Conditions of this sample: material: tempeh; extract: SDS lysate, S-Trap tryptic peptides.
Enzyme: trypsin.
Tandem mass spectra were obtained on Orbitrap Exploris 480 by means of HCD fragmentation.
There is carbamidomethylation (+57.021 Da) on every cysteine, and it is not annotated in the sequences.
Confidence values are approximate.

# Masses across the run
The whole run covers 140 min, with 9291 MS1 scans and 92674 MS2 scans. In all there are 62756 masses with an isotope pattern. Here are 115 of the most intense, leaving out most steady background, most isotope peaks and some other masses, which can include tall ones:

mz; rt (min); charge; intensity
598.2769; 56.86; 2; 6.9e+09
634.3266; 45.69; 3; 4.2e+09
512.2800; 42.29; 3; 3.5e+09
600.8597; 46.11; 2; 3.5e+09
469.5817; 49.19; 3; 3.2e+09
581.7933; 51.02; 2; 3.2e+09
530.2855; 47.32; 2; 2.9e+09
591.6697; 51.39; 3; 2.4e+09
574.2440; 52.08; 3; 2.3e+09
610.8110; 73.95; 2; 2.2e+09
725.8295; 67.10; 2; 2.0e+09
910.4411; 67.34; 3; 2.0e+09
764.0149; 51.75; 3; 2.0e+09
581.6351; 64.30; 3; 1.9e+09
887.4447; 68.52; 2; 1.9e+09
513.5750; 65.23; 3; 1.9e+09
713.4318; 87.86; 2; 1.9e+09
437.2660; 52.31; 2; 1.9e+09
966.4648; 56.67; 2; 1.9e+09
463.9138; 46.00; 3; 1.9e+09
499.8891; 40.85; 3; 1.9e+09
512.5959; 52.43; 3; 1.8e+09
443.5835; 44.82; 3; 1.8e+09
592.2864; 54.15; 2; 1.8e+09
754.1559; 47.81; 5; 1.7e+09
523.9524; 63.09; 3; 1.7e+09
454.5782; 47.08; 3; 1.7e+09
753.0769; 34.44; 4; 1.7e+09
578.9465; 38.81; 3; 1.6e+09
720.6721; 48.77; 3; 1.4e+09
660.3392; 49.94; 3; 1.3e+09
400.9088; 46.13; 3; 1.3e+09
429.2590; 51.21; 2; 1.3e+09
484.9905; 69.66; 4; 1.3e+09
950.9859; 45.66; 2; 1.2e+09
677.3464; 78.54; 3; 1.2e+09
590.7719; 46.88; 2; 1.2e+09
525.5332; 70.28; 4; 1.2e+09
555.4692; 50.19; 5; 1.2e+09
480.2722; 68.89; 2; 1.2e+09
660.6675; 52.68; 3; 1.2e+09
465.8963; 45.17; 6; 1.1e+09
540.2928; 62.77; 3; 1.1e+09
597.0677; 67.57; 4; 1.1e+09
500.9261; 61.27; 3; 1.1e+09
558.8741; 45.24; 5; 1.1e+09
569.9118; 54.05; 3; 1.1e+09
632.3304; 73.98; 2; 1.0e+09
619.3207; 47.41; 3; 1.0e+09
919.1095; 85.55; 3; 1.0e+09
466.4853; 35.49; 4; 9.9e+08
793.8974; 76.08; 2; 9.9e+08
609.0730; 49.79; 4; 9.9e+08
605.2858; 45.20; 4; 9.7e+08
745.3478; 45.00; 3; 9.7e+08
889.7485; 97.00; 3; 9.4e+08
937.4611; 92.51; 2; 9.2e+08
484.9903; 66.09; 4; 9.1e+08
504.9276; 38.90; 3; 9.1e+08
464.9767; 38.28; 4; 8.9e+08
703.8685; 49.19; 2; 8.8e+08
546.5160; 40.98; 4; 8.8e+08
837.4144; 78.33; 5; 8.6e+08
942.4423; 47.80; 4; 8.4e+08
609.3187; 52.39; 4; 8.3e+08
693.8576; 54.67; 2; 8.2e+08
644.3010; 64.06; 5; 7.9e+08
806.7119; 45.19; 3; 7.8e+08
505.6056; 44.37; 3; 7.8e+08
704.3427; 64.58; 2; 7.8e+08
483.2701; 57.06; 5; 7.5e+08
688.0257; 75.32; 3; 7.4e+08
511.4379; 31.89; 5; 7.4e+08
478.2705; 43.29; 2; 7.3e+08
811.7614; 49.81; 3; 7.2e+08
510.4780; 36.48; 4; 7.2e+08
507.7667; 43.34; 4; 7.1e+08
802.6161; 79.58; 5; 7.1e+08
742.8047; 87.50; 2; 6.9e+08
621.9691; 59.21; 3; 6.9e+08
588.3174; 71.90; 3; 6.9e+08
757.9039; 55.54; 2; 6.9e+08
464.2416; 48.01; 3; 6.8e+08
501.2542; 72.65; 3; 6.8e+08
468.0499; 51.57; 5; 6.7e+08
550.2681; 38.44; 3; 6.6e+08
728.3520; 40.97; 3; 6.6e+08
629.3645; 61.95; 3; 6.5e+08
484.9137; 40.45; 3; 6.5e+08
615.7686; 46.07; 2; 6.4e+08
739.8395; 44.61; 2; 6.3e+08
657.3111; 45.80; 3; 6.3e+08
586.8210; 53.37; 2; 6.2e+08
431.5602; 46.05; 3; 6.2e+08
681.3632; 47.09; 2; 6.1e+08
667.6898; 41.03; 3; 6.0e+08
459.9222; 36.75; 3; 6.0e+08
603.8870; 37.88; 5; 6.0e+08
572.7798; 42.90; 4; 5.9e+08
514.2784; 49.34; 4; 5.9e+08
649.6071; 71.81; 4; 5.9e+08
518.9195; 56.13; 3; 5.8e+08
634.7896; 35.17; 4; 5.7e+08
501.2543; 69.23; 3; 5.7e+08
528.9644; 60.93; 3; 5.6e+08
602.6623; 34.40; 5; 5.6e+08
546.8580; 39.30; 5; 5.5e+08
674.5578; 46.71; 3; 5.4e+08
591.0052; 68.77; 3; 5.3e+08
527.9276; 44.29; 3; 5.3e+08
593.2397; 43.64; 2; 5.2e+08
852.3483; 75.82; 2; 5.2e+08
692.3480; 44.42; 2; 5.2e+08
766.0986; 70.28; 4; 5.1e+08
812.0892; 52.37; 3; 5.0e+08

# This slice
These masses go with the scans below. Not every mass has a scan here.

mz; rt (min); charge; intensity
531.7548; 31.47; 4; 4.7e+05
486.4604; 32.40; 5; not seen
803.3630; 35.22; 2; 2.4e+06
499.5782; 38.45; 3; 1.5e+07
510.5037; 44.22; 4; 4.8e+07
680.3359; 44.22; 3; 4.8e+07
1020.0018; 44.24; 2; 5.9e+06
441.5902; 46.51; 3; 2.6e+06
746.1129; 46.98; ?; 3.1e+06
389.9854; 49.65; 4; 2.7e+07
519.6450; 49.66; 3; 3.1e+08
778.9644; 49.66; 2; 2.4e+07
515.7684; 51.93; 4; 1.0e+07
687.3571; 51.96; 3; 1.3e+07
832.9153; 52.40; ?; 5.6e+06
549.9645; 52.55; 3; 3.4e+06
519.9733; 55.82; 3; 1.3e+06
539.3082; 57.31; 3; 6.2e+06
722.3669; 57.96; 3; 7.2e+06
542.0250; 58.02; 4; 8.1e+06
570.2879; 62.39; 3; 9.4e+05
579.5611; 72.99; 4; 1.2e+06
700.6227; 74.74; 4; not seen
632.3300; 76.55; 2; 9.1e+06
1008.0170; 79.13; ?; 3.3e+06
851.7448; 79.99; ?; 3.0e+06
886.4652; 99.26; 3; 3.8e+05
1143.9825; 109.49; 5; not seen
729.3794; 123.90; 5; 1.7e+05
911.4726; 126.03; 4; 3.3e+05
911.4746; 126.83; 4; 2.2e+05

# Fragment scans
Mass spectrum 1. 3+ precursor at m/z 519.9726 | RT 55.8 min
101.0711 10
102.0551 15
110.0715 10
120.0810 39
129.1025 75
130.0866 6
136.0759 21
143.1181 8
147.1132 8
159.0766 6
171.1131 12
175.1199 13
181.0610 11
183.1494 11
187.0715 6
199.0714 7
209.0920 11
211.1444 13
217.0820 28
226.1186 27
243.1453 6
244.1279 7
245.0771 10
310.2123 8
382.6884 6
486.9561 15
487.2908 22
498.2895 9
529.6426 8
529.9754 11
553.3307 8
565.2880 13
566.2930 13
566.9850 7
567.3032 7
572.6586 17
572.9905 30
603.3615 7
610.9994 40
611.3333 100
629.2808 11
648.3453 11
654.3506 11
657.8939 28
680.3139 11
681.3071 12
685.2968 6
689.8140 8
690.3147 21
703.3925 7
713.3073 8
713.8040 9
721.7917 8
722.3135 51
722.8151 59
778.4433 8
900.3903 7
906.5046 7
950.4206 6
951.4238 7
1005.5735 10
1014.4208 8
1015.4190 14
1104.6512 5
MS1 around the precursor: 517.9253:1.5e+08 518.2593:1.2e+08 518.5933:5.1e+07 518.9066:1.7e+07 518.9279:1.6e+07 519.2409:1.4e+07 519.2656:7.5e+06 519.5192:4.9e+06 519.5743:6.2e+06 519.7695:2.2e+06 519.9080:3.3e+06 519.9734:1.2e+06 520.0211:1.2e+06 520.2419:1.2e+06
Peak labels: 147.1132 y1 +K | 778.4433 y6 | 906.5046 y7 +Q | 1005.5735 y8 +V | 1104.6512 y9 +V | 657.8939 y11^2 +PL | 244.1279 b2 +N[+0.9840]K | 553.3307 b5 +PLV | 129.1025 y1-H2O | 130.0866 y1-NH3 | 226.1186 b2-H2O | 101.0711 Imm-Q | 120.0810 Imm-F
Hits: {"N[+0.9840]KPLVVQFQKLDK": 0.75, "other": 0.25}

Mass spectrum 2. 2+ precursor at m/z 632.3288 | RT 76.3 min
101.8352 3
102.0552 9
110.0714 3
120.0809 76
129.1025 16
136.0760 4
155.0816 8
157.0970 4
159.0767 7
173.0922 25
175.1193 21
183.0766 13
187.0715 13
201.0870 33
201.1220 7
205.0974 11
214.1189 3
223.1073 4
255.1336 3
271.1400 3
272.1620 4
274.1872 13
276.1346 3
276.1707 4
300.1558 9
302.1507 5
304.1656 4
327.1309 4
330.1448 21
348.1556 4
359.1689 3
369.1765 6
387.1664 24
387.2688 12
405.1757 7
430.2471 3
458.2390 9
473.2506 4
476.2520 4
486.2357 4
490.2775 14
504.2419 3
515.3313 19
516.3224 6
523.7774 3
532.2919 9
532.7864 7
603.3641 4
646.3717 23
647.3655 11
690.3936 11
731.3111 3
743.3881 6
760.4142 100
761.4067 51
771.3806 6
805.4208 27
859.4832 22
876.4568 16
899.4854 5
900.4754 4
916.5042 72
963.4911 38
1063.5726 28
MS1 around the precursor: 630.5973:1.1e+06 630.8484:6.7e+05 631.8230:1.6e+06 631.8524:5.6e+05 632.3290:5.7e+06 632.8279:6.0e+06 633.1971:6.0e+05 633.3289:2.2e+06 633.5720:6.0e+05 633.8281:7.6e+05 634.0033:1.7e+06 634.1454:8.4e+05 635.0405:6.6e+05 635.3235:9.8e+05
Peak labels: 175.1193 y1 +R | 274.1872 y2 +V | 387.2688 y3 +I | 515.3313 y4 +Q | 646.3717 y5 +M | 760.4142 y6 +N | 859.4832 y7 +V | 430.2471 y7^2 | 916.5042 y8 +G | 1063.5726 y9 +F | 532.2919 y9^2 | 201.0870 b2 +EA | 348.1556 b3 +F | 405.1757 b4 +G | 504.2419 b5 +V | 743.3881 y6-NH3 | 899.4854 y8-NH3 | 523.7774 y9-NH3^2 | 183.0766 b2-H2O | 330.1448 b3-H2O | 387.1664 b4-H2O | 486.2357 b5-H2O | 102.0552 a1 | 173.0922 a2 | 476.2520 a5 | 129.1025 internal GV-CO | 157.0970 internal GV | 205.0974 internal FG | 214.1189 internal VN | 271.1400 internal GVN | 276.1346 internal AFG | 304.1656 internal FGV | 120.0809 Imm-F
Hits: {"EAFGVNMQIVR": 0.99}

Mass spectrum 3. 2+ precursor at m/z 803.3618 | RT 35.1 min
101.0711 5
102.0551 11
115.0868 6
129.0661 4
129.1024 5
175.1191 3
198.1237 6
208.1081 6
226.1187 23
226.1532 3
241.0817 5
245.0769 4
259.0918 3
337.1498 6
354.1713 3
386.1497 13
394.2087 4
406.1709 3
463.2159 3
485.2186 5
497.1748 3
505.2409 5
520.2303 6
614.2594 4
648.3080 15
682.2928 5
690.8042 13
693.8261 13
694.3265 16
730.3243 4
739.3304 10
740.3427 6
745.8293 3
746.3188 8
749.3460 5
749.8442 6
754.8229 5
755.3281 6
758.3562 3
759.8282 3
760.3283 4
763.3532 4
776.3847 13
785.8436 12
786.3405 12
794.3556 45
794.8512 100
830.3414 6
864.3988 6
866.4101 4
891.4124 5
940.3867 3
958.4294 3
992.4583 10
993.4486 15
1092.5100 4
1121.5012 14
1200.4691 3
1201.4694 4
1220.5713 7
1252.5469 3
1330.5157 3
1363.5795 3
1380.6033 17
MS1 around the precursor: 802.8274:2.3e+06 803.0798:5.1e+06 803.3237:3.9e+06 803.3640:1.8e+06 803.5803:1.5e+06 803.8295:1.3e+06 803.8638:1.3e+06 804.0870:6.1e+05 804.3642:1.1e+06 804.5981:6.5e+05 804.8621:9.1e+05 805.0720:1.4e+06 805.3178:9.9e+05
Peak labels: 175.1191 y1 +R | 520.2303 y4 +GCQ | 763.3532 y6 +DK | 864.3988 y7 +T | 993.4486 y8 +E | 1092.5100 y9 +V | 1252.5469 y10 +C | 1380.6033 y11 +Q | 690.8042 y11^2 | 739.3304 y12^2 +P | 226.1187 b2 +QP | 746.3188 y6-NH3 | 1363.5795 y11-NH3 | 682.2928 y11-NH3^2 | 730.3243 y12-H2O^2 | 208.1081 b2-H2O | 337.1498 b3-NH3 | 940.3867 b8-H2O | 101.0711 a1 | 198.1237 a2 | 794.3556 parent-H2O^2 | 794.8512 parent-NH3^2 | 386.1497 internal PQC | 485.2186 internal PQCV | 614.2594 internal PQCVE | 102.0551 Imm-E
Hits: {"QPQCVETDKGCQR": 0.99}

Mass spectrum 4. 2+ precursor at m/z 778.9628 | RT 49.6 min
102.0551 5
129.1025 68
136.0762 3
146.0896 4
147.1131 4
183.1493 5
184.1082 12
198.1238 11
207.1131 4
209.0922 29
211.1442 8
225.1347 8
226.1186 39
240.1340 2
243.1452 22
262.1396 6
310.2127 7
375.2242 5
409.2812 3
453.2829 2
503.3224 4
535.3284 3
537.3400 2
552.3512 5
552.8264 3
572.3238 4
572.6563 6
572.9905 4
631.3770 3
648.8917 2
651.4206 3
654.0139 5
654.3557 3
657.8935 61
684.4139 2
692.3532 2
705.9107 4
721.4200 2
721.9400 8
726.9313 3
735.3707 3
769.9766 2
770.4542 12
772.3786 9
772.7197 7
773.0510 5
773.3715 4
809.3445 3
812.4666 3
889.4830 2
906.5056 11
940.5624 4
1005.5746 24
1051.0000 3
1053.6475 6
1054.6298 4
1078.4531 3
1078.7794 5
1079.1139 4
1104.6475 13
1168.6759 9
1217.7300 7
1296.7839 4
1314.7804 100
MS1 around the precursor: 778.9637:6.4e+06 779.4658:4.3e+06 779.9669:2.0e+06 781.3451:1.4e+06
Peak labels: 147.1131 y1 +K | 262.1396 y2 +D | 375.2242 y3 +L | 503.3224 y4 +K | 631.3770 y5 +Q | 906.5056 y7 +QF | 1005.5746 y8 +V | 1104.6475 y9 +V | 552.8264 y9^2 | 1217.7300 y10 +L | 1314.7804 y11 +P | 657.8935 y11^2 | 721.9400 y12^2 +K | 243.1452 b2 +NK | 453.2829 b4 +PL | 552.3512 b5 +V | 651.4206 b6 +V | 705.9107 b12^2 | 129.1025 y1-H2O | 889.4830 y7-NH3 | 648.8917 y11-H2O^2 | 225.1347 b2-H2O | 226.1186 b2-NH3 | 535.3284 b5-NH3 | 770.4542 parent-NH3^2 | 183.1493 internal PL-CO | 211.1442 internal PL | 310.2127 internal PLV | 409.2812 internal PLVV | 537.3400 internal PLVVQ | 684.4139 internal PLVVQF
Hits: {"NKPLVVQFQKLDK": 0.99}

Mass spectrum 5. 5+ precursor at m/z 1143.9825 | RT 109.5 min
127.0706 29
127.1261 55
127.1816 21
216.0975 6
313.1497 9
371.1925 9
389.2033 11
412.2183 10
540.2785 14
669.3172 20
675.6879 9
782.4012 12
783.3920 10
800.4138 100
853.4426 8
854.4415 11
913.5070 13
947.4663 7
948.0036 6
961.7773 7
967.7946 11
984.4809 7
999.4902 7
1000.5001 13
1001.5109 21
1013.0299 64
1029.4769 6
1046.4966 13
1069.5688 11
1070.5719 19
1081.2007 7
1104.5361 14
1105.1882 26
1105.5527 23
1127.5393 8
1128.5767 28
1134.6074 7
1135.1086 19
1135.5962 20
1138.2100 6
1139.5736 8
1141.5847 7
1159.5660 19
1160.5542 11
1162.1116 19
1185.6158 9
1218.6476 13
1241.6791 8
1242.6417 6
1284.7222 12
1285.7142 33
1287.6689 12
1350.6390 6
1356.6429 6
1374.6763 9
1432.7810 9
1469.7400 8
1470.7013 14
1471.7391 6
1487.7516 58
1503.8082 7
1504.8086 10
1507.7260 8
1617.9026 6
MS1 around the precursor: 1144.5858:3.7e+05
Peak labels: no assignments
Hits: no reliable match

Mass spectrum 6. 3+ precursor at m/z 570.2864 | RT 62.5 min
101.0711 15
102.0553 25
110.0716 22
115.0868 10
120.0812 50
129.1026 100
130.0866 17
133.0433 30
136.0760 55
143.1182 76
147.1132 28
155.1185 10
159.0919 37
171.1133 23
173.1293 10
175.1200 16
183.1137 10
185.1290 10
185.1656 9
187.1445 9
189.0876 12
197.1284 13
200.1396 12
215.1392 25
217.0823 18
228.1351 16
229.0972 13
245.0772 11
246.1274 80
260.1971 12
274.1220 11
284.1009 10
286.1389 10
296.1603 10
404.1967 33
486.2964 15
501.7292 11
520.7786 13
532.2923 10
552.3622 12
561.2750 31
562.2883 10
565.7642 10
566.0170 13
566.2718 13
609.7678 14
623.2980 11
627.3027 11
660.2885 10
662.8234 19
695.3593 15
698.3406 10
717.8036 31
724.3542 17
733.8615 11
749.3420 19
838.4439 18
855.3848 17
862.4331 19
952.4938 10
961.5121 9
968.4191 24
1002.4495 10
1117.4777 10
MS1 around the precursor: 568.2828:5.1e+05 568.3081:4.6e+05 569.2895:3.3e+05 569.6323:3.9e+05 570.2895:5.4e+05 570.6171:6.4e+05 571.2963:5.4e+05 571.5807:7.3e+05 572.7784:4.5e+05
Peak labels: 175.1200 y1 +R | 749.3420 y6 | 862.4331 y7 +L | 961.5121 y8 +V | 627.3027 y10^2 +YE | 662.8234 y11^2 +A | 698.3406 y12^2 +A | 733.8615 y13^2 +A | 296.1603 b3-H2O | 102.0553 a1 | 215.1392 a2 | 136.0760 Imm-Y
Hits: {"EIAAAYEVLSDEDKR": 0.99}

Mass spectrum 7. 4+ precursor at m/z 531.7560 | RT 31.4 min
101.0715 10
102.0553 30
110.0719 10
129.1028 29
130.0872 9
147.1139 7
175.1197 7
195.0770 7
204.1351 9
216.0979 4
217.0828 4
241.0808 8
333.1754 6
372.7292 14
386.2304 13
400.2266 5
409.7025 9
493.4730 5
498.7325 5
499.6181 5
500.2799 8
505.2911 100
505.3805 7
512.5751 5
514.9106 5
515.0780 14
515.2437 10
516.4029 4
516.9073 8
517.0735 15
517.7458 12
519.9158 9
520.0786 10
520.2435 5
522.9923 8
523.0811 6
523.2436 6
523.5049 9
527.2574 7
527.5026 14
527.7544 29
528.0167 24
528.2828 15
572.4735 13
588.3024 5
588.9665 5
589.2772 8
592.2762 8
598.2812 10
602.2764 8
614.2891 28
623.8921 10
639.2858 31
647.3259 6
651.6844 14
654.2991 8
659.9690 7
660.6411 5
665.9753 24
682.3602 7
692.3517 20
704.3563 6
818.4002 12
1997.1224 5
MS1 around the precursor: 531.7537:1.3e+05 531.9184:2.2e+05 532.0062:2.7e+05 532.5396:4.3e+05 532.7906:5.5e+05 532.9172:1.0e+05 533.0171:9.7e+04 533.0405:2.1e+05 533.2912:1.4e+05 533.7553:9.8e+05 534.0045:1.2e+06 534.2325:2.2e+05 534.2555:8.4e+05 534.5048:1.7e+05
Peak labels: 147.1139 y1 +K | 204.1351 y2 +G | 333.1754 y3 +E | 647.3259 y6 +GKE | 704.3563 y7 +G | 818.4002 y9 +GG | 409.7025 y9^2 | 517.7458 y11^2 +SE | 639.2858 y14^2 +GGE | 665.9753 y20^3 | 589.2772 b11^2 | 659.9690 b20^3 | 129.1028 y1-H2O | 130.0872 y1-NH3 | 527.2574 parent-H2O^4 | 527.5026 parent-NH3^4 | 102.0553 Imm-E | 527.7544 parent-NH3^4+i
Hits: {"KPFKNTMGGESEGGGGKEEGK": 0.99}

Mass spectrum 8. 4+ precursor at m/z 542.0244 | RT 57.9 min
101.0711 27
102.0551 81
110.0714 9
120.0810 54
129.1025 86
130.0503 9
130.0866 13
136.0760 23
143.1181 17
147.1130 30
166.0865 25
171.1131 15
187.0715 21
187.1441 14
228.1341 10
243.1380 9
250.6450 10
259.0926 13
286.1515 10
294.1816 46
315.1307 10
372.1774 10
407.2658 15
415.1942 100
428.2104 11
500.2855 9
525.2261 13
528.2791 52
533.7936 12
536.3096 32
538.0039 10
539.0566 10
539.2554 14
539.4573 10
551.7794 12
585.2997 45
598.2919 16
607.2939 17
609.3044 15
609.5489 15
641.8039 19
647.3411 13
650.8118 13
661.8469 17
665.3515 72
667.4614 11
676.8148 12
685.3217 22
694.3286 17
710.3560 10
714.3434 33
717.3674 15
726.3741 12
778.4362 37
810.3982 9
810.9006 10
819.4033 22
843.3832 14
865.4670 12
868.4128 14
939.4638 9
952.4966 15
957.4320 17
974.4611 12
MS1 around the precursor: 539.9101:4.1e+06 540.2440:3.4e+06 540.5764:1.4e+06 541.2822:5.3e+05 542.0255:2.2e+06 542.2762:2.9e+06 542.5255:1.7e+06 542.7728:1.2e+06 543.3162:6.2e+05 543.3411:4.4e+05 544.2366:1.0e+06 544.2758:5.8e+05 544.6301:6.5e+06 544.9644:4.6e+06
Peak labels: 147.1130 y1 +K | 294.1816 y2 +F | 407.2658 y3 +I | 536.3096 y4 +E | 665.3515 y5 +E | 778.4362 y6 +L | 865.4670 y7 +S | 952.4966 y8 +S | 661.8469 y11^2 +NKQ | 726.3741 y12^2 +E | 819.4033 y14^2 +GE | 286.1515 b2 +RE | 415.1942 b3 +E | 528.2791 b4 +I | 585.2997 b5 +G | 714.3434 b6 +E | 843.3832 b7 +E | 957.4320 b8 +N | 607.2939 b10^2 +KQ | 650.8118 b11^2 +S | 694.3286 b12^2 +S | 129.1025 y1-H2O | 130.0866 y1-NH3 | 647.3411 y5-H2O | 717.3674 y12-H2O^2 | 810.3982 y14-H2O^2 | 598.2919 b10-H2O^2 | 641.8039 b11-H2O^2 | 685.3217 b12-H2O^2 | 500.2855 a4 | 143.1181 internal IG-CO | 171.1131 internal IG | 187.0715 internal GE | 259.0926 internal EE | 372.1774 internal EEI | 101.0711 Imm-Q | 102.0551 Imm-E | 120.0810 Imm-F | 810.9006 y14-H2O^2+i
Hits: {"REEIGEENKQSSLEEIFK": 0.99}

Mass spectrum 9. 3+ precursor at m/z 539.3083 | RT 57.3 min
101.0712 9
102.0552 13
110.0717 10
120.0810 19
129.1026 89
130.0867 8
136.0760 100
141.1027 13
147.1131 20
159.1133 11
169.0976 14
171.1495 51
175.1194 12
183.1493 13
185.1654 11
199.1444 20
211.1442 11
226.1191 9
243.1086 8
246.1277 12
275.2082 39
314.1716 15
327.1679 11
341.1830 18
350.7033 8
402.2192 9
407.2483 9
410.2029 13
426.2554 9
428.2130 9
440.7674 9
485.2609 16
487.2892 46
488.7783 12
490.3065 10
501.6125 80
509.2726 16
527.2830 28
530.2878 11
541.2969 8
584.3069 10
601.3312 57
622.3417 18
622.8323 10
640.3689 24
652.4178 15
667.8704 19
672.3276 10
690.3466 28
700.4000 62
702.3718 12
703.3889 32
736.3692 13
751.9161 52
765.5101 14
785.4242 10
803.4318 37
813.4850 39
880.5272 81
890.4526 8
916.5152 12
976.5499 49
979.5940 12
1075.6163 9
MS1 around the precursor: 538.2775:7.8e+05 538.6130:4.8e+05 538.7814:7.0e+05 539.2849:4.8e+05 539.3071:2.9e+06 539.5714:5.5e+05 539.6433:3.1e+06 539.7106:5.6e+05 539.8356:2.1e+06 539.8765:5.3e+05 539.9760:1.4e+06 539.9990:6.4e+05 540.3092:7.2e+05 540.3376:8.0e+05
Peak labels: 147.1131 y1 +K | 275.2082 y2 +K | 487.2892 y4 +PD | 601.3312 y5 +N | 700.4000 y6 +V | 350.7033 y6^2 | 813.4850 y7 +L | 407.2483 y7^2 | 976.5499 y8 +Y | 488.7783 y8^2 | 1075.6163 y9 +V | 667.8704 y12^2 +GTT | 703.3889 y13^2 +A | 751.9161 y14^2 +P | 501.6125 y14^3 | 211.1442 b2 +IP | 541.2969 b6 | 640.3689 b7 +V | 803.4318 b8 +Y | 916.5152 b9 +L | 129.1026 y1-H2O | 130.0867 y1-NH3 | 584.3069 y5-NH3 | 785.4242 b8-H2O | 183.1493 a2 | 141.1027 internal PA-CO | 169.0976 internal PA | 226.1191 internal PAG | 327.1679 internal PAGT | 341.1830 internal PDK | 428.2130 internal PAGTT | 527.2830 internal PAGTTV | 136.0760 Imm-Y
Hits: {"IPAGTTVYLVNPDKK": 0.99}

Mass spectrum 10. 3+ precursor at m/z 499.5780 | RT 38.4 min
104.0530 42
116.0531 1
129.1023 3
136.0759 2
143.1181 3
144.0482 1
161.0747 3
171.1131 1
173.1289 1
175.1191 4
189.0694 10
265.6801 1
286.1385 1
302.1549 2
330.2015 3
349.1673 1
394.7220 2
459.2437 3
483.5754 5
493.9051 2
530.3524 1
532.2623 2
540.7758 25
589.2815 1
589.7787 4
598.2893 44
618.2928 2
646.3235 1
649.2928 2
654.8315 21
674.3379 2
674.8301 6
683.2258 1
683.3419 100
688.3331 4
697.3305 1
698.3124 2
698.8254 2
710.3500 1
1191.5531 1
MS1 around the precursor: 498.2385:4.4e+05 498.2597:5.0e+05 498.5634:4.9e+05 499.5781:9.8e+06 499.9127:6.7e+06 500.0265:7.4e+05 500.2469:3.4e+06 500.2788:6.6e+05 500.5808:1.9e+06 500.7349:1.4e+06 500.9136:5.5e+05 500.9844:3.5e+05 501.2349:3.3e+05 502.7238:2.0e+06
Peak labels: 175.1191 y1 +R | 530.3524 y4 +RKA | 265.6801 y4^2 | 330.2015 y5^2 +E | 394.7220 y6^2 +E | 459.2437 y7^2 +E | 540.7758 y8^2 +Y | 598.2893 y9^2 +D | 654.8315 y10^2 +I | 683.3419 y11^2 +G | 189.0694 b2 +MG | 302.1549 b3 +I | 532.2623 y8-NH3^2 | 589.2815 y9-H2O^2 | 589.7787 y9-NH3^2 | 646.3235 y10-NH3^2 | 674.3379 y11-H2O^2 | 674.8301 y11-NH3^2 | 161.0747 a2 | 493.9051 parent-NH3^3 | 143.1181 internal GI-CO | 171.1131 internal GI | 286.1385 internal GID | 104.0530 Imm-M | 136.0759 Imm-Y
Hits: {"MGIDYEEERKAR": 0.99}

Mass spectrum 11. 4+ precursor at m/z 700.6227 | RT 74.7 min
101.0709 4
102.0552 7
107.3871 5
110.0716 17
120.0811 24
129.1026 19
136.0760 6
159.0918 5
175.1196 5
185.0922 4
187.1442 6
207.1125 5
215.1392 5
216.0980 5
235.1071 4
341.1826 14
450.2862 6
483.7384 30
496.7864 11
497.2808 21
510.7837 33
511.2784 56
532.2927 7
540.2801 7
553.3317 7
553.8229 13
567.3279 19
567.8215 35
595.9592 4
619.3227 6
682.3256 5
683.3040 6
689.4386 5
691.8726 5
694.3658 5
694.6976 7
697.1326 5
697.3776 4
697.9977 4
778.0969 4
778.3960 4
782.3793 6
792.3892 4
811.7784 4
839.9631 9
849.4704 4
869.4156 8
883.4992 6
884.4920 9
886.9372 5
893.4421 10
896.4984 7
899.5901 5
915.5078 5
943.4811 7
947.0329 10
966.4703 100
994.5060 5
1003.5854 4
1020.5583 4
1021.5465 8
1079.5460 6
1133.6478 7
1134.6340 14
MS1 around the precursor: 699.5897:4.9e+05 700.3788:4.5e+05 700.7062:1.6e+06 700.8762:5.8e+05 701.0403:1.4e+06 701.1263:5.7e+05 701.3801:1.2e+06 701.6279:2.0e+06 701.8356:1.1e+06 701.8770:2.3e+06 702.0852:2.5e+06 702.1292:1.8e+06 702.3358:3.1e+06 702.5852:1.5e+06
Peak labels: 175.1196 y1 +R | 689.4386 y6 | 450.2862 y8^2 +PL | 839.9631 y15^2 | 896.4984 y16^2 +L | 947.0329 y17^2 +T | 1003.5854 y18^2 +L | 235.1071 b2 +FS | 893.4421 b16^2 | 207.1125 a2 | 101.0709 Imm-Q | 102.0552 Imm-E | 110.0716 Imm-H | 120.0811 Imm-F
Hits: {"FSTNENTLTLGTQHQLDPLTTLKAR": 0.90}

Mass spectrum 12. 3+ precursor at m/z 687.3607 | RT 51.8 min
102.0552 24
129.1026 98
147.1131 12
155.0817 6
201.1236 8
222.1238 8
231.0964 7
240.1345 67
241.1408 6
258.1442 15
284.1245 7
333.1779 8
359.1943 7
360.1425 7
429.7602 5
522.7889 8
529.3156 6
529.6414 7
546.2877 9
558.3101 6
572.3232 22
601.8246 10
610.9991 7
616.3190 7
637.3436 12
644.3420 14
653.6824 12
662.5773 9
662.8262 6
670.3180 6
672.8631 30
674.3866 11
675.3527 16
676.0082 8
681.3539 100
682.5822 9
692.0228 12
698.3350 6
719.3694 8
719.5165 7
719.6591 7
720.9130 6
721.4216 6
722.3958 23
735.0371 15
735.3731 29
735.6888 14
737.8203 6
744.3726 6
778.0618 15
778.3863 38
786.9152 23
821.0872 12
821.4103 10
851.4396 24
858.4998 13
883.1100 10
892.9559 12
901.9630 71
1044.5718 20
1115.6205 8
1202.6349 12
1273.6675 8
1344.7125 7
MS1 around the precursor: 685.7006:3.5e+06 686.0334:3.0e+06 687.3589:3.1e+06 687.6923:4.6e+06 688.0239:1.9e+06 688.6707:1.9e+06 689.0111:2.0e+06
Peak labels: 147.1131 y1 +K | 333.1779 y3 +GE | 546.2877 y5 +NV | 674.3866 y6 +K | 858.4998 y8 +AL | 429.7602 y8^2 | 1044.5718 y10 +GE | 522.7889 y10^2 | 1115.6205 y11 +A | 558.3101 y11^2 | 1202.6349 y12 +S | 601.8246 y12^2 | 1273.6675 y13 +A | 637.3436 y13^2 | 1344.7125 y14 +A | 672.8631 y14^2 | 722.3958 y15^2 +V | 786.9152 y16^2 +E | 851.4396 y17^2 +E | 901.9630 y18^2 +T | 644.3420 y19^3 +K | 258.1442 b2 +EK | 359.1943 b3 +T | 892.9559 b18^2 | 129.1026 y1-H2O | 240.1345 b2-H2O | 698.3350 b6-H2O | 102.0552 a1 | 681.3539 parent-H2O^3 | 231.0964 internal TE | 360.1425 internal TEE
Hits: {"EKTEEVAASAGEALKNVGEK": 0.99}

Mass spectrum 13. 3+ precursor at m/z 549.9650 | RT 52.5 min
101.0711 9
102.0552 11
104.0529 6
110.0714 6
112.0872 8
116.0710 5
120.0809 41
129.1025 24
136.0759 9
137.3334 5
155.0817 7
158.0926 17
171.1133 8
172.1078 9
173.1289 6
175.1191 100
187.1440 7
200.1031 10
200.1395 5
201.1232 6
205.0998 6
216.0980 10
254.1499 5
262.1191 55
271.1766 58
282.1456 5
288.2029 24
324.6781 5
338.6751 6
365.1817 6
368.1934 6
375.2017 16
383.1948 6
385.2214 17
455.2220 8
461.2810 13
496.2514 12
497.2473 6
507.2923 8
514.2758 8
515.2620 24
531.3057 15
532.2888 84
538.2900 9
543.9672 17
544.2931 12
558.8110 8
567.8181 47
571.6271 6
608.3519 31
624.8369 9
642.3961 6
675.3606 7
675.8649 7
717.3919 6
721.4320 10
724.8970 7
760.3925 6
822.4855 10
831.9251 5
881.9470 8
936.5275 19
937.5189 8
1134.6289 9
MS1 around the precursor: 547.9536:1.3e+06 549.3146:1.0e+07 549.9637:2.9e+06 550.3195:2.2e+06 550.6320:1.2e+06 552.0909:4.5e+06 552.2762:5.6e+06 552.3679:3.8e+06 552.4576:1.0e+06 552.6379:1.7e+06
Peak labels: 175.1191 y1 +R | 461.2810 y4 +GTK | 608.3519 y5 +F | 721.4320 y6 +L | 822.4855 y7 +T | 936.5275 y8 +N | 1134.6289 y10 +PT | 567.8181 y10^2 | 624.8369 y11^2 +N | 675.3606 y12^2 +T | 724.8970 y13^2 +V | 200.1031 b2 +QA | 158.0926 y1-NH3 | 558.8110 y10-H2O^2 | 282.1456 b3-NH3 | 383.1948 b4-NH3 | 496.2514 b5-H2O | 101.0711 a1 | 172.1078 a2 | 271.1766 a3 | 543.9672 parent-H2O^3 | 544.2931 parent-NH3^3 | 171.1133 internal AV | 173.1289 internal VT-CO | 201.1232 internal VT | 216.0980 internal TN | 112.0872 Imm-R-NH3 | 120.0809 Imm-F | 675.8649 y12^2+i
Hits: {"QAVTNPTNTLFGTKR": 0.99}

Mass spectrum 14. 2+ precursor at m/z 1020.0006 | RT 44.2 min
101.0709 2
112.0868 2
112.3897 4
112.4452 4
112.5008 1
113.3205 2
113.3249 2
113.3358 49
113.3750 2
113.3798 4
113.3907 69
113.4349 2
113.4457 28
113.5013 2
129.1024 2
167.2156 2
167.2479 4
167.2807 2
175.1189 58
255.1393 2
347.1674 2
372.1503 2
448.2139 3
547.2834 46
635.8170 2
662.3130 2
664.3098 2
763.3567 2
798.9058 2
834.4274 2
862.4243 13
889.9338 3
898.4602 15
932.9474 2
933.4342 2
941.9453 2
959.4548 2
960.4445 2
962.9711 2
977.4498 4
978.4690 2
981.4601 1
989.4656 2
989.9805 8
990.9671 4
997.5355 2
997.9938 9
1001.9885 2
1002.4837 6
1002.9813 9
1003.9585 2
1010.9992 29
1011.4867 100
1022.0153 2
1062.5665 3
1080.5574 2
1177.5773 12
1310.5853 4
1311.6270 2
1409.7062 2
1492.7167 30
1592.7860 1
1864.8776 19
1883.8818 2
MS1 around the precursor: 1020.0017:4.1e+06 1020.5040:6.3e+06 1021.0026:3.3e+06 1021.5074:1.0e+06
Peak labels: 175.1189 y1 +R | 347.1674 y3 +GD | 448.2139 y4 +T | 547.2834 y5 +V | 662.3130 y6 +D | 763.3567 y7 +T | 862.4243 y8 +V | 977.4498 y9 +D | 635.8170 y11^2 +HR | 664.3098 y12^2 +G | 798.9058 y15^2 +GLV | 834.4274 y16^2 +A | 898.4602 y17^2 +Q | 962.9711 y18^2 +E | 372.1503 b3 +NEQ | 1177.5773 b11 | 1492.7167 b14 +VTD | 1864.8776 b18 | 932.9474 b18^2 | 959.4548 y9-H2O | 1310.5853 y12-NH3 | 889.9338 y17-NH3^2 | 1010.9992 parent-H2O^2 | 1011.4867 parent-NH3^2 | 101.0709 Imm-Q | 112.0868 Imm-R-NH3
Hits: {"NEQAGLVGHRDVTDVTGDR": 0.99}

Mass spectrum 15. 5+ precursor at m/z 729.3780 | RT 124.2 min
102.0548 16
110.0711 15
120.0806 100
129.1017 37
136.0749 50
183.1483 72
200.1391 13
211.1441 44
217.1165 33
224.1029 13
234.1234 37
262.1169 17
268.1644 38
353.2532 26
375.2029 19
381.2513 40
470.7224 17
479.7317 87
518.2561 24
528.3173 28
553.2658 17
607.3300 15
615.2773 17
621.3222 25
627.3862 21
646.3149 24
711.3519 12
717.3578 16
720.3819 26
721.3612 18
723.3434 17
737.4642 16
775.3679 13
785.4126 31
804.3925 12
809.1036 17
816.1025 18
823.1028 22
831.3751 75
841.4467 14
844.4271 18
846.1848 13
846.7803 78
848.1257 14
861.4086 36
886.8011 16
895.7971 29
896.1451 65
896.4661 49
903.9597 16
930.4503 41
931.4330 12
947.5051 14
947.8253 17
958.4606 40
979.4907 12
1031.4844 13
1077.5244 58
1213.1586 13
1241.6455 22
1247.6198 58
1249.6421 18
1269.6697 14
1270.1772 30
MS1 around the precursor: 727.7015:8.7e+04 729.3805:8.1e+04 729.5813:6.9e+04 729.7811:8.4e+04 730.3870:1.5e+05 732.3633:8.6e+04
Peak labels: 518.2561 y4 | 646.3149 y5 +Q | 717.3578 y6 +A | 804.3925 y7 +S | 861.4086 y8 +G | 958.4606 y9 +P | 479.7317 y9^2 | 553.2658 y10^2 +F | 262.1169 b2 +NF | 375.2029 b3 +L | 785.4126 b20^3 | 823.1028 b21^3 +L | 1269.6697 b22^2 +A | 846.7803 b22^3 | 895.7971 b23^3 +F | 470.7224 y9-H2O^2 | 615.2773 b6-NH3 | 234.1234 a2 | 102.0548 Imm-E | 120.0806 Imm-F | 1270.1772 b22^2+i
Hits: {"NFLAGEKDNVVRQIERQVQELAFPGSAQDVER": 0.90}

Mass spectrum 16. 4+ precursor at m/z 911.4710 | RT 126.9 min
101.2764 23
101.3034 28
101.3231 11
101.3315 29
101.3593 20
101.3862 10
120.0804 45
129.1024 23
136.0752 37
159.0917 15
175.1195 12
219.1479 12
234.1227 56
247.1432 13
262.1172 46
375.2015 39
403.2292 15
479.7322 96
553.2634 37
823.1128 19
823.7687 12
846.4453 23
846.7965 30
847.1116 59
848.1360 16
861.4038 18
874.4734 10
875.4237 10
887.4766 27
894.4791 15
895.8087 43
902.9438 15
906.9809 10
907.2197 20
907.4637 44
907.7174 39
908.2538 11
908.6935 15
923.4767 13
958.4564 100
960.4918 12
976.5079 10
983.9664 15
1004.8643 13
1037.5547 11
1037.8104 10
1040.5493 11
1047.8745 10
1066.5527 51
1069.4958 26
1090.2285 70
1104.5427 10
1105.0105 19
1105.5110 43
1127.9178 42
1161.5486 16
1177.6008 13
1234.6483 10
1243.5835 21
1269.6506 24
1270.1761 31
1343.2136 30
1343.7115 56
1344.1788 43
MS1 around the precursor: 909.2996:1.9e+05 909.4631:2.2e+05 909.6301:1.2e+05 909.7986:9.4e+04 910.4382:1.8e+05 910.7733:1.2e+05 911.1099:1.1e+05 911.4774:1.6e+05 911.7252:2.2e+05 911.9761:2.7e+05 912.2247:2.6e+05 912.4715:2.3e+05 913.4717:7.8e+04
Same neutral mass as scan 15, in a different charge state, but 3 min later. The peaks in common include scan 15's b21^3, b22^2, b22^3, b23^3, y8, y9, y9^2 and y10^2.
Peak labels: 175.1195 y1 +R | 403.2292 y3 +VE | 861.4038 y8 | 958.4564 y9 +P | 479.7322 y9^2 | 1105.5110 y10 +F | 553.2634 y10^2 | 923.4767 y24^3 | 1066.5527 y28^3 | 1090.2285 y29^3 +A | 1127.9178 y30^3 +L | 262.1172 b2 +NF | 375.2015 b3 +L | 875.4237 b8 | 1343.7115 b12 | 1177.6008 b20^2 | 823.1128 b21^3 +L | 1269.6506 b22^2 +A | 846.7965 b22^3 | 1343.2136 b23^2 +F | 895.8087 b23^3 | 1040.5493 b18-NH3^2 | 234.1227 a2 | 906.9809 parent-H2O^4 | 907.2197 parent-NH3^4 | 120.0804 Imm-F | 907.4637 parent-NH3^4+i | 907.7174 parent-NH3^4+2i
Hits: {"NFLAGEKDNVVRQIERQVQELAFPGSAQDVER": 0.90}

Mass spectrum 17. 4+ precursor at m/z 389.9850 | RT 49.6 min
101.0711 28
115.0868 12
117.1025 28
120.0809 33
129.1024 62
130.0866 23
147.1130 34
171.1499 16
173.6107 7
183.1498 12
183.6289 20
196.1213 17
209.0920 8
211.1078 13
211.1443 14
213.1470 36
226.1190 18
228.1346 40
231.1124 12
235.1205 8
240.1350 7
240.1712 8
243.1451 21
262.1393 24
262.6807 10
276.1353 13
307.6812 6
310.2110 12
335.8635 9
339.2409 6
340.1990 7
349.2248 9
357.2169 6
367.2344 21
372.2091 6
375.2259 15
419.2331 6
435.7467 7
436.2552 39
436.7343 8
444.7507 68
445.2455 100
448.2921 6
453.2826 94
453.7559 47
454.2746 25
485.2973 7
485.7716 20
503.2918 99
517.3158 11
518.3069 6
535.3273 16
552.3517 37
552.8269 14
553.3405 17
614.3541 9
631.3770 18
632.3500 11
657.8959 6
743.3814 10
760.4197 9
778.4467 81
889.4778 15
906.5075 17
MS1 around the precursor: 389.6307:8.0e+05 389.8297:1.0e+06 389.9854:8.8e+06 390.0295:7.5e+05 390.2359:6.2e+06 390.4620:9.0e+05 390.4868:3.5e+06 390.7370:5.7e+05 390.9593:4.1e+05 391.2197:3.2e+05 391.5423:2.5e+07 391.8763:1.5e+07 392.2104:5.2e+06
The same neutral mass as scan 4, at another charge and at about the same time. The peaks in common include that scan's b5, y1, y2, y3, y5, y7, y9^2 and y11^2.
Peak labels: 147.1130 y1 +K | 262.1393 y2 +D | 375.2259 y3 +L | 631.3770 y5 +QK | 778.4467 y6 +F | 906.5075 y7 +Q | 453.7559 y7^2 | 503.2918 y8^2 +V | 335.8635 y8^3 | 552.8269 y9^2 +V | 657.8959 y11^2 +PL | 243.1451 b2 +NK | 340.1990 b3 +P | 453.2826 b4 +L | 552.3517 b5 +V | 129.1024 y1-H2O | 130.0866 y1-NH3 | 357.2169 y3-H2O | 614.3541 y5-NH3 | 307.6812 y5-NH3^2 | 889.4778 y7-NH3 | 444.7507 y7-H2O^2 | 445.2455 y7-NH3^2 | 226.1190 b2-NH3 | 436.2552 b4-NH3 | 535.3273 b5-NH3 | 183.1498 internal PL-CO | 211.1443 internal PL | 228.1346 internal VQ | 276.1353 internal QF | 310.2110 internal PLV | 339.2409 internal KPL | 517.3158 internal FQKL | 101.0711 Imm-Q | 120.0809 Imm-F
Hits: {"NKPLVVQFQKLDK": 0.99}

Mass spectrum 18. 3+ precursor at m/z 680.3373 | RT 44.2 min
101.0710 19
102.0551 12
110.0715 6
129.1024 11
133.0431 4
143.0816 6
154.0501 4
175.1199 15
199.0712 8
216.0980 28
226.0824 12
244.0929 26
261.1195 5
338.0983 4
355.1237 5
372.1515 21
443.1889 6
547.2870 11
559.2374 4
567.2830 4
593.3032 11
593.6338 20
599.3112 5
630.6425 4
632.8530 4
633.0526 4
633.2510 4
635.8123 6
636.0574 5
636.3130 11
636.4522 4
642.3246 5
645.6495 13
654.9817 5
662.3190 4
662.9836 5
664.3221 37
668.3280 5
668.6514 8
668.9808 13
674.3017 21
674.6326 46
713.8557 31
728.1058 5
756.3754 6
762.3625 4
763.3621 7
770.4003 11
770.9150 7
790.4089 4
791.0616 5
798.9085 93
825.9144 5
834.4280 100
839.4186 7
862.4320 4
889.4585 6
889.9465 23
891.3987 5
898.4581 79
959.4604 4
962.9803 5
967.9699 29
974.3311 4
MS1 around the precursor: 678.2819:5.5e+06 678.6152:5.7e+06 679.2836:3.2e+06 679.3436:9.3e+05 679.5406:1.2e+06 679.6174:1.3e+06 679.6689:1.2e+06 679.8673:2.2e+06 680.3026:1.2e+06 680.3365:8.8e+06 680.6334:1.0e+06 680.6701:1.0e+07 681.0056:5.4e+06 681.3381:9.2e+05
Same neutral mass as scan 14, in a different charge state and at about the same time. Shared peaks include scan 14's y7, y8, y11^2, y12^2, y15^2, y16^2, y17^2 and y18^2.
Peak labels: 175.1199 y1 +R | 547.2870 y5 | 662.3190 y6 +D | 763.3621 y7 +T | 862.4320 y8 +V | 567.2830 y10^2 +RD | 635.8123 y11^2 +H | 664.3221 y12^2 +G | 713.8557 y13^2 +V | 770.4003 y14^2 +L | 798.9085 y15^2 +G | 834.4280 y16^2 +A | 898.4581 y17^2 +Q | 599.3112 y17^3 | 962.9803 y18^2 +E | 642.3246 y18^3 | 244.0929 b2 +NE | 372.1515 b3 +Q | 443.1889 b4 +A | 790.4089 y15-NH3^2 | 825.9144 y16-NH3^2 | 889.4585 y17-H2O^2 | 889.9465 y17-NH3^2 | 226.0824 b2-H2O | 355.1237 b3-NH3 | 216.0980 a2 | 101.0710 Imm-Q | 102.0551 Imm-E | 110.0715 Imm-H
Hits: {"NEQAGLVGHRDVTDVTGDR": 0.99}

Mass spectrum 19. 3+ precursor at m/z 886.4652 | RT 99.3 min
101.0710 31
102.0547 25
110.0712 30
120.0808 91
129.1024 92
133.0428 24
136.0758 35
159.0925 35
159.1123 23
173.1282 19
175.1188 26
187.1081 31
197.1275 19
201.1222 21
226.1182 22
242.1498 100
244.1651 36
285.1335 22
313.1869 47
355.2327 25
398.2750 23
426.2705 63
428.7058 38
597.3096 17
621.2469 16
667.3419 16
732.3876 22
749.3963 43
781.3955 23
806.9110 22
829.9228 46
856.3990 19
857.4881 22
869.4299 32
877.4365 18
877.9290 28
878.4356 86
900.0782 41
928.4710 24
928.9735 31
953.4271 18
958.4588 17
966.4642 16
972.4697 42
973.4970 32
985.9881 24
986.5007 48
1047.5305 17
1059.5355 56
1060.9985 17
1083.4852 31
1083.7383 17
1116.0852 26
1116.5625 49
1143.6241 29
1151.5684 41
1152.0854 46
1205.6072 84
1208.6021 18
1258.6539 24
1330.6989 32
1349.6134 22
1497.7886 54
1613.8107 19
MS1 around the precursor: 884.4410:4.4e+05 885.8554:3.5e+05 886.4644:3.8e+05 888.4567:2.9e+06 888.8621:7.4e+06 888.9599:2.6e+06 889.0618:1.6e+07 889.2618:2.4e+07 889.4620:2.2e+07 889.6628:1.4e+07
Peak labels: 244.1651 y2 +PK | 732.3876 y7 | 1143.6241 y11 | 1258.6539 y12 +D | 1497.7886 y15 +PAA | 749.3963 y15^2 | 806.9110 y16^2 +D | 928.4710 y19^2 +SGV | 985.9881 y20^2 +D | 1151.5684 y23^2 +AIF | 242.1498 b3 +GAL | 355.2327 b4 +I | 426.2705 b5 +A | 129.1024 y1-H2O | 101.0710 a2 | 398.2750 a5 | 120.0808 Imm-F | 928.9735 y19^2+i
Hits: {"GALIAIFDSGVDPAADGLQITSDGKPK isolated at M+1": 0.90}

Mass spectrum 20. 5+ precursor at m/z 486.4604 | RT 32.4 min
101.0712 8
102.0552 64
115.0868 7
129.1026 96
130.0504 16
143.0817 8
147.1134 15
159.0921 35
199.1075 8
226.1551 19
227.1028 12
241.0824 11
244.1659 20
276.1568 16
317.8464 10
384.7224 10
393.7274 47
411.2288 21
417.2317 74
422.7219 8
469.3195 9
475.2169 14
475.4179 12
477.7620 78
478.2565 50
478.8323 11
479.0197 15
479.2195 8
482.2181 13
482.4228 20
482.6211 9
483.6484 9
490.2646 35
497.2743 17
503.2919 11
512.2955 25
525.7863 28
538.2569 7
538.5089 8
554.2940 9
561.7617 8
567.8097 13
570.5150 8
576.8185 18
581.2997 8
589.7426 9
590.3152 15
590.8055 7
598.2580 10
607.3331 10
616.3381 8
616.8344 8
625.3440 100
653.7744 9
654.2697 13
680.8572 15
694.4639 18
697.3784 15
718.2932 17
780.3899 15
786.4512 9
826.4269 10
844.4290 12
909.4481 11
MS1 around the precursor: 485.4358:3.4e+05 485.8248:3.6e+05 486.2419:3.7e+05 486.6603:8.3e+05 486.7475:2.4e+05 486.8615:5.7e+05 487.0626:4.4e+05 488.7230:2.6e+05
Peak labels: 147.1134 y1 +K | 244.1659 y2 +P | 469.3195 y4 +PK | 694.4639 y6 +PK | 512.2955 y9^2 +EEA | 576.8185 y10^2 +E | 625.3440 y11^2 +P | 417.2317 y11^3 | 143.0817 b2 +AA | 497.2743 b5 +KPE | 490.2646 b9^2 | 525.7863 b10^2 +A | 129.1026 y1-H2O | 226.1551 y2-H2O | 503.2919 y9-H2O^2 | 567.8097 y10-H2O^2 | 616.3381 y11-H2O^2 | 616.8344 y11-NH3^2 | 680.8572 y12-H2O^2 | 581.2997 b11-H2O^2 | 115.0868 a2 | 554.2940 internal PKQEA | 101.0712 Imm-Q | 102.0552 Imm-E
Hits: {"AAKPEPKQEAEPEEEAPKPKPK": 0.99}

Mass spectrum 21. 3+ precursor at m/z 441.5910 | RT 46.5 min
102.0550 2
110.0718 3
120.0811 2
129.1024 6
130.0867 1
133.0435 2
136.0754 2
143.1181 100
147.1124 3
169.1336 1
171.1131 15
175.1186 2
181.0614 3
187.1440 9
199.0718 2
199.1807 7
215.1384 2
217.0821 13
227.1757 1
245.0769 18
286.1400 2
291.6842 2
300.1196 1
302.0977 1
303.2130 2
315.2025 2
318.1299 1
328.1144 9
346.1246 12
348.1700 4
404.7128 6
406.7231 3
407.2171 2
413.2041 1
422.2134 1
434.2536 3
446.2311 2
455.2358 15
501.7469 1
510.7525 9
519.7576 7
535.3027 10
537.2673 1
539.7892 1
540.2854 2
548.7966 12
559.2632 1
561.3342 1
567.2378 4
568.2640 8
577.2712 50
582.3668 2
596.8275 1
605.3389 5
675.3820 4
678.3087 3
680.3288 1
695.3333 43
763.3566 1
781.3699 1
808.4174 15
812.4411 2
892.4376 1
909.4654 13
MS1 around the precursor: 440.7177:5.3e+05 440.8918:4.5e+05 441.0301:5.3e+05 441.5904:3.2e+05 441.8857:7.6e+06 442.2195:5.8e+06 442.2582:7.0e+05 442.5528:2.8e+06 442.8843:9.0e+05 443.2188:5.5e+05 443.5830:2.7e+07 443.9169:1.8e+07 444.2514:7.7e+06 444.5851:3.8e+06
Peak labels: 175.1186 y1 +R | 561.3342 y5 | 675.3820 y6 +N | 812.4411 y7 +H | 406.7231 y7^2 | 548.7966 y11^2 | 605.3389 y12^2 +L | 227.1757 b2 +LL | 539.7892 y11-H2O^2 | 540.2854 y11-NH3^2 | 596.8275 y12-NH3^2 | 199.1807 a2 | 110.0718 Imm-H
Hits: {"LLGGGLHNSTVVR": 0.90}

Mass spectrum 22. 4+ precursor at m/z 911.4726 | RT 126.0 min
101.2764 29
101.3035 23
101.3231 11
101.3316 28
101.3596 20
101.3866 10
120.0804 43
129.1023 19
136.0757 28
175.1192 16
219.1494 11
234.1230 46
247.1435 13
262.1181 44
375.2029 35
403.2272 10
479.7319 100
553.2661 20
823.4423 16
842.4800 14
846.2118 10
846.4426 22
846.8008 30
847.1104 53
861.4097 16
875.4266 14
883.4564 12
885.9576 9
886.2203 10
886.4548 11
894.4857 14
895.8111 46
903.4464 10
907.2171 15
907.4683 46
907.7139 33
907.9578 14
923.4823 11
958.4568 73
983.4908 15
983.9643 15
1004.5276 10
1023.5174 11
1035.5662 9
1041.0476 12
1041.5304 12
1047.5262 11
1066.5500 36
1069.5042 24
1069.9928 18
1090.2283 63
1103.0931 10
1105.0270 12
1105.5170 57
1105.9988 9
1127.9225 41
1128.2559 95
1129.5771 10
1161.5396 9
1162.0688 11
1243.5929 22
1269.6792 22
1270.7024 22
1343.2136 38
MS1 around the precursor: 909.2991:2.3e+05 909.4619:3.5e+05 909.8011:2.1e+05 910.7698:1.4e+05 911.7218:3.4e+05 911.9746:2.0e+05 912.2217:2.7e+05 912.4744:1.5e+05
Same precursor as scan 16. The peaks in common include that scan's y9, y9^2, y10, y10^2, y24^3, y28^3, y29^3 and y30^3.
Peak labels: 175.1192 y1 +R | 403.2272 y3 +VE | 861.4097 y8 | 958.4568 y9 +P | 479.7319 y9^2 | 1105.5170 y10 +F | 553.2661 y10^2 | 923.4823 y24^3 | 1004.5276 y26^3 +KD | 1047.5262 y27^3 +E | 1066.5500 y28^3 +G | 1090.2283 y29^3 +A | 1127.9225 y30^3 +L | 262.1181 b2 +NF | 375.2029 b3 +L | 875.4266 b8 | 1269.6792 b22^2 | 846.8008 b22^3 | 1343.2136 b23^2 +F | 895.8111 b23^3 | 234.1230 a2 | 907.2171 parent-NH3^4 | 120.0804 Imm-F | 907.4683 parent-NH3^4+i | 907.7139 parent-NH3^4+2i | 907.9578 parent-NH3^4+3i | 1128.2559 y30^3+i
Hits: {"NFLAGEKDNVVRQIERQVQELAFPGSAQDVER": 0.90}

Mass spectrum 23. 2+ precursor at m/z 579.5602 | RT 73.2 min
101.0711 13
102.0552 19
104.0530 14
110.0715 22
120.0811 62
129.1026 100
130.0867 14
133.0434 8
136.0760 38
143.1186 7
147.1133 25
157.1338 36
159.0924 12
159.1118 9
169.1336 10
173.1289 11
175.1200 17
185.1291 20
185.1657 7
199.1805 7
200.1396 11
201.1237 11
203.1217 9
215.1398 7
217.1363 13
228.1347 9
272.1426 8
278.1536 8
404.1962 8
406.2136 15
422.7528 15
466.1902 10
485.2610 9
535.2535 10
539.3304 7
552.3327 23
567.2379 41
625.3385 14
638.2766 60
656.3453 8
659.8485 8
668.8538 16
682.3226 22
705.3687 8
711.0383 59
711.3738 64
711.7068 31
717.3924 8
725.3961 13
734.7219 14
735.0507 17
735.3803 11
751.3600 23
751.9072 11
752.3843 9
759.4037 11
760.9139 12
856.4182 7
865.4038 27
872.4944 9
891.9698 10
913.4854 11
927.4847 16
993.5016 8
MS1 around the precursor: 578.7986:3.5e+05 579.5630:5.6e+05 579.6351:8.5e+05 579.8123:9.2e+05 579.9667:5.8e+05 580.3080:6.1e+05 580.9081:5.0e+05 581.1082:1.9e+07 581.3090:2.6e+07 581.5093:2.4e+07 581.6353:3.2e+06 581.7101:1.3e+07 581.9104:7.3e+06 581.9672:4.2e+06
Peak labels: no assignments
Hits: no reliable match
A peptide near this m/z would explain some peaks: KMEKELINLATMCR, 3+, precursor 579.64. Ions: 175.1200 y1 | 466.1902 y3 | 567.2379 y4 | 638.2766 y5 | 751.3600 y6 | 759.4037 b6 | 865.4038 y7 | 872.4944 b7

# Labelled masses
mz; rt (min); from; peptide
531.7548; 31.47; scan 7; KPFKNTMGGESEGGGGKEEGK
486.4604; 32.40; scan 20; AAKPEPKQEAEPEEEAPKPKPK
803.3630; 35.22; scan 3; QPQCVETDKGCQR
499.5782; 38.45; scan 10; MGIDYEEERKAR
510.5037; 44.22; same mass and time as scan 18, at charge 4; NEQAGLVGHRDVTDVTGDR
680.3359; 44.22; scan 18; NEQAGLVGHRDVTDVTGDR
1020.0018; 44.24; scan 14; NEQAGLVGHRDVTDVTGDR
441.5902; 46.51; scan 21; LLGGGLHNSTVVR
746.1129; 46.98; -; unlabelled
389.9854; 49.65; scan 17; NKPLVVQFQKLDK
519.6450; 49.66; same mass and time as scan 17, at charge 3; NKPLVVQFQKLDK
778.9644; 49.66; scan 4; NKPLVVQFQKLDK
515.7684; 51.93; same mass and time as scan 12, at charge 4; EKTEEVAASAGEALKNVGEK
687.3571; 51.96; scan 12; EKTEEVAASAGEALKNVGEK
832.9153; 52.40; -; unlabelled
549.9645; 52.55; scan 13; QAVTNPTNTLFGTKR
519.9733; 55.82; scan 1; N[+0.9840]KPLVVQFQKLDK (uncertain)
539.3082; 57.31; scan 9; IPAGTTVYLVNPDKK
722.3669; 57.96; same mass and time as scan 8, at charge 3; REEIGEENKQSSLEEIFK
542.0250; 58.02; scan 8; REEIGEENKQSSLEEIFK
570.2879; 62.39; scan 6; EIAAAYEVLSDEDKR
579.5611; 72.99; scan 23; unlabelled
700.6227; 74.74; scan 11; FSTNENTLTLGTQHQLDPLTTLKAR
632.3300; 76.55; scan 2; EAFGVNMQIVR
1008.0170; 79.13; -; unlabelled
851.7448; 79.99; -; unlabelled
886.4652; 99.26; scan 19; GALIAIFDSGVDPAADGLQITSDGKPK isolated at M+1
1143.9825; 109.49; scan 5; unlabelled
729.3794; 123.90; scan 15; NFLAGEKDNVVRQIERQVQELAFPGSAQDVER
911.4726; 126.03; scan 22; NFLAGEKDNVVRQIERQVQELAFPGSAQDVER
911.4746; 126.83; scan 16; NFLAGEKDNVVRQIERQVQELAFPGSAQDVER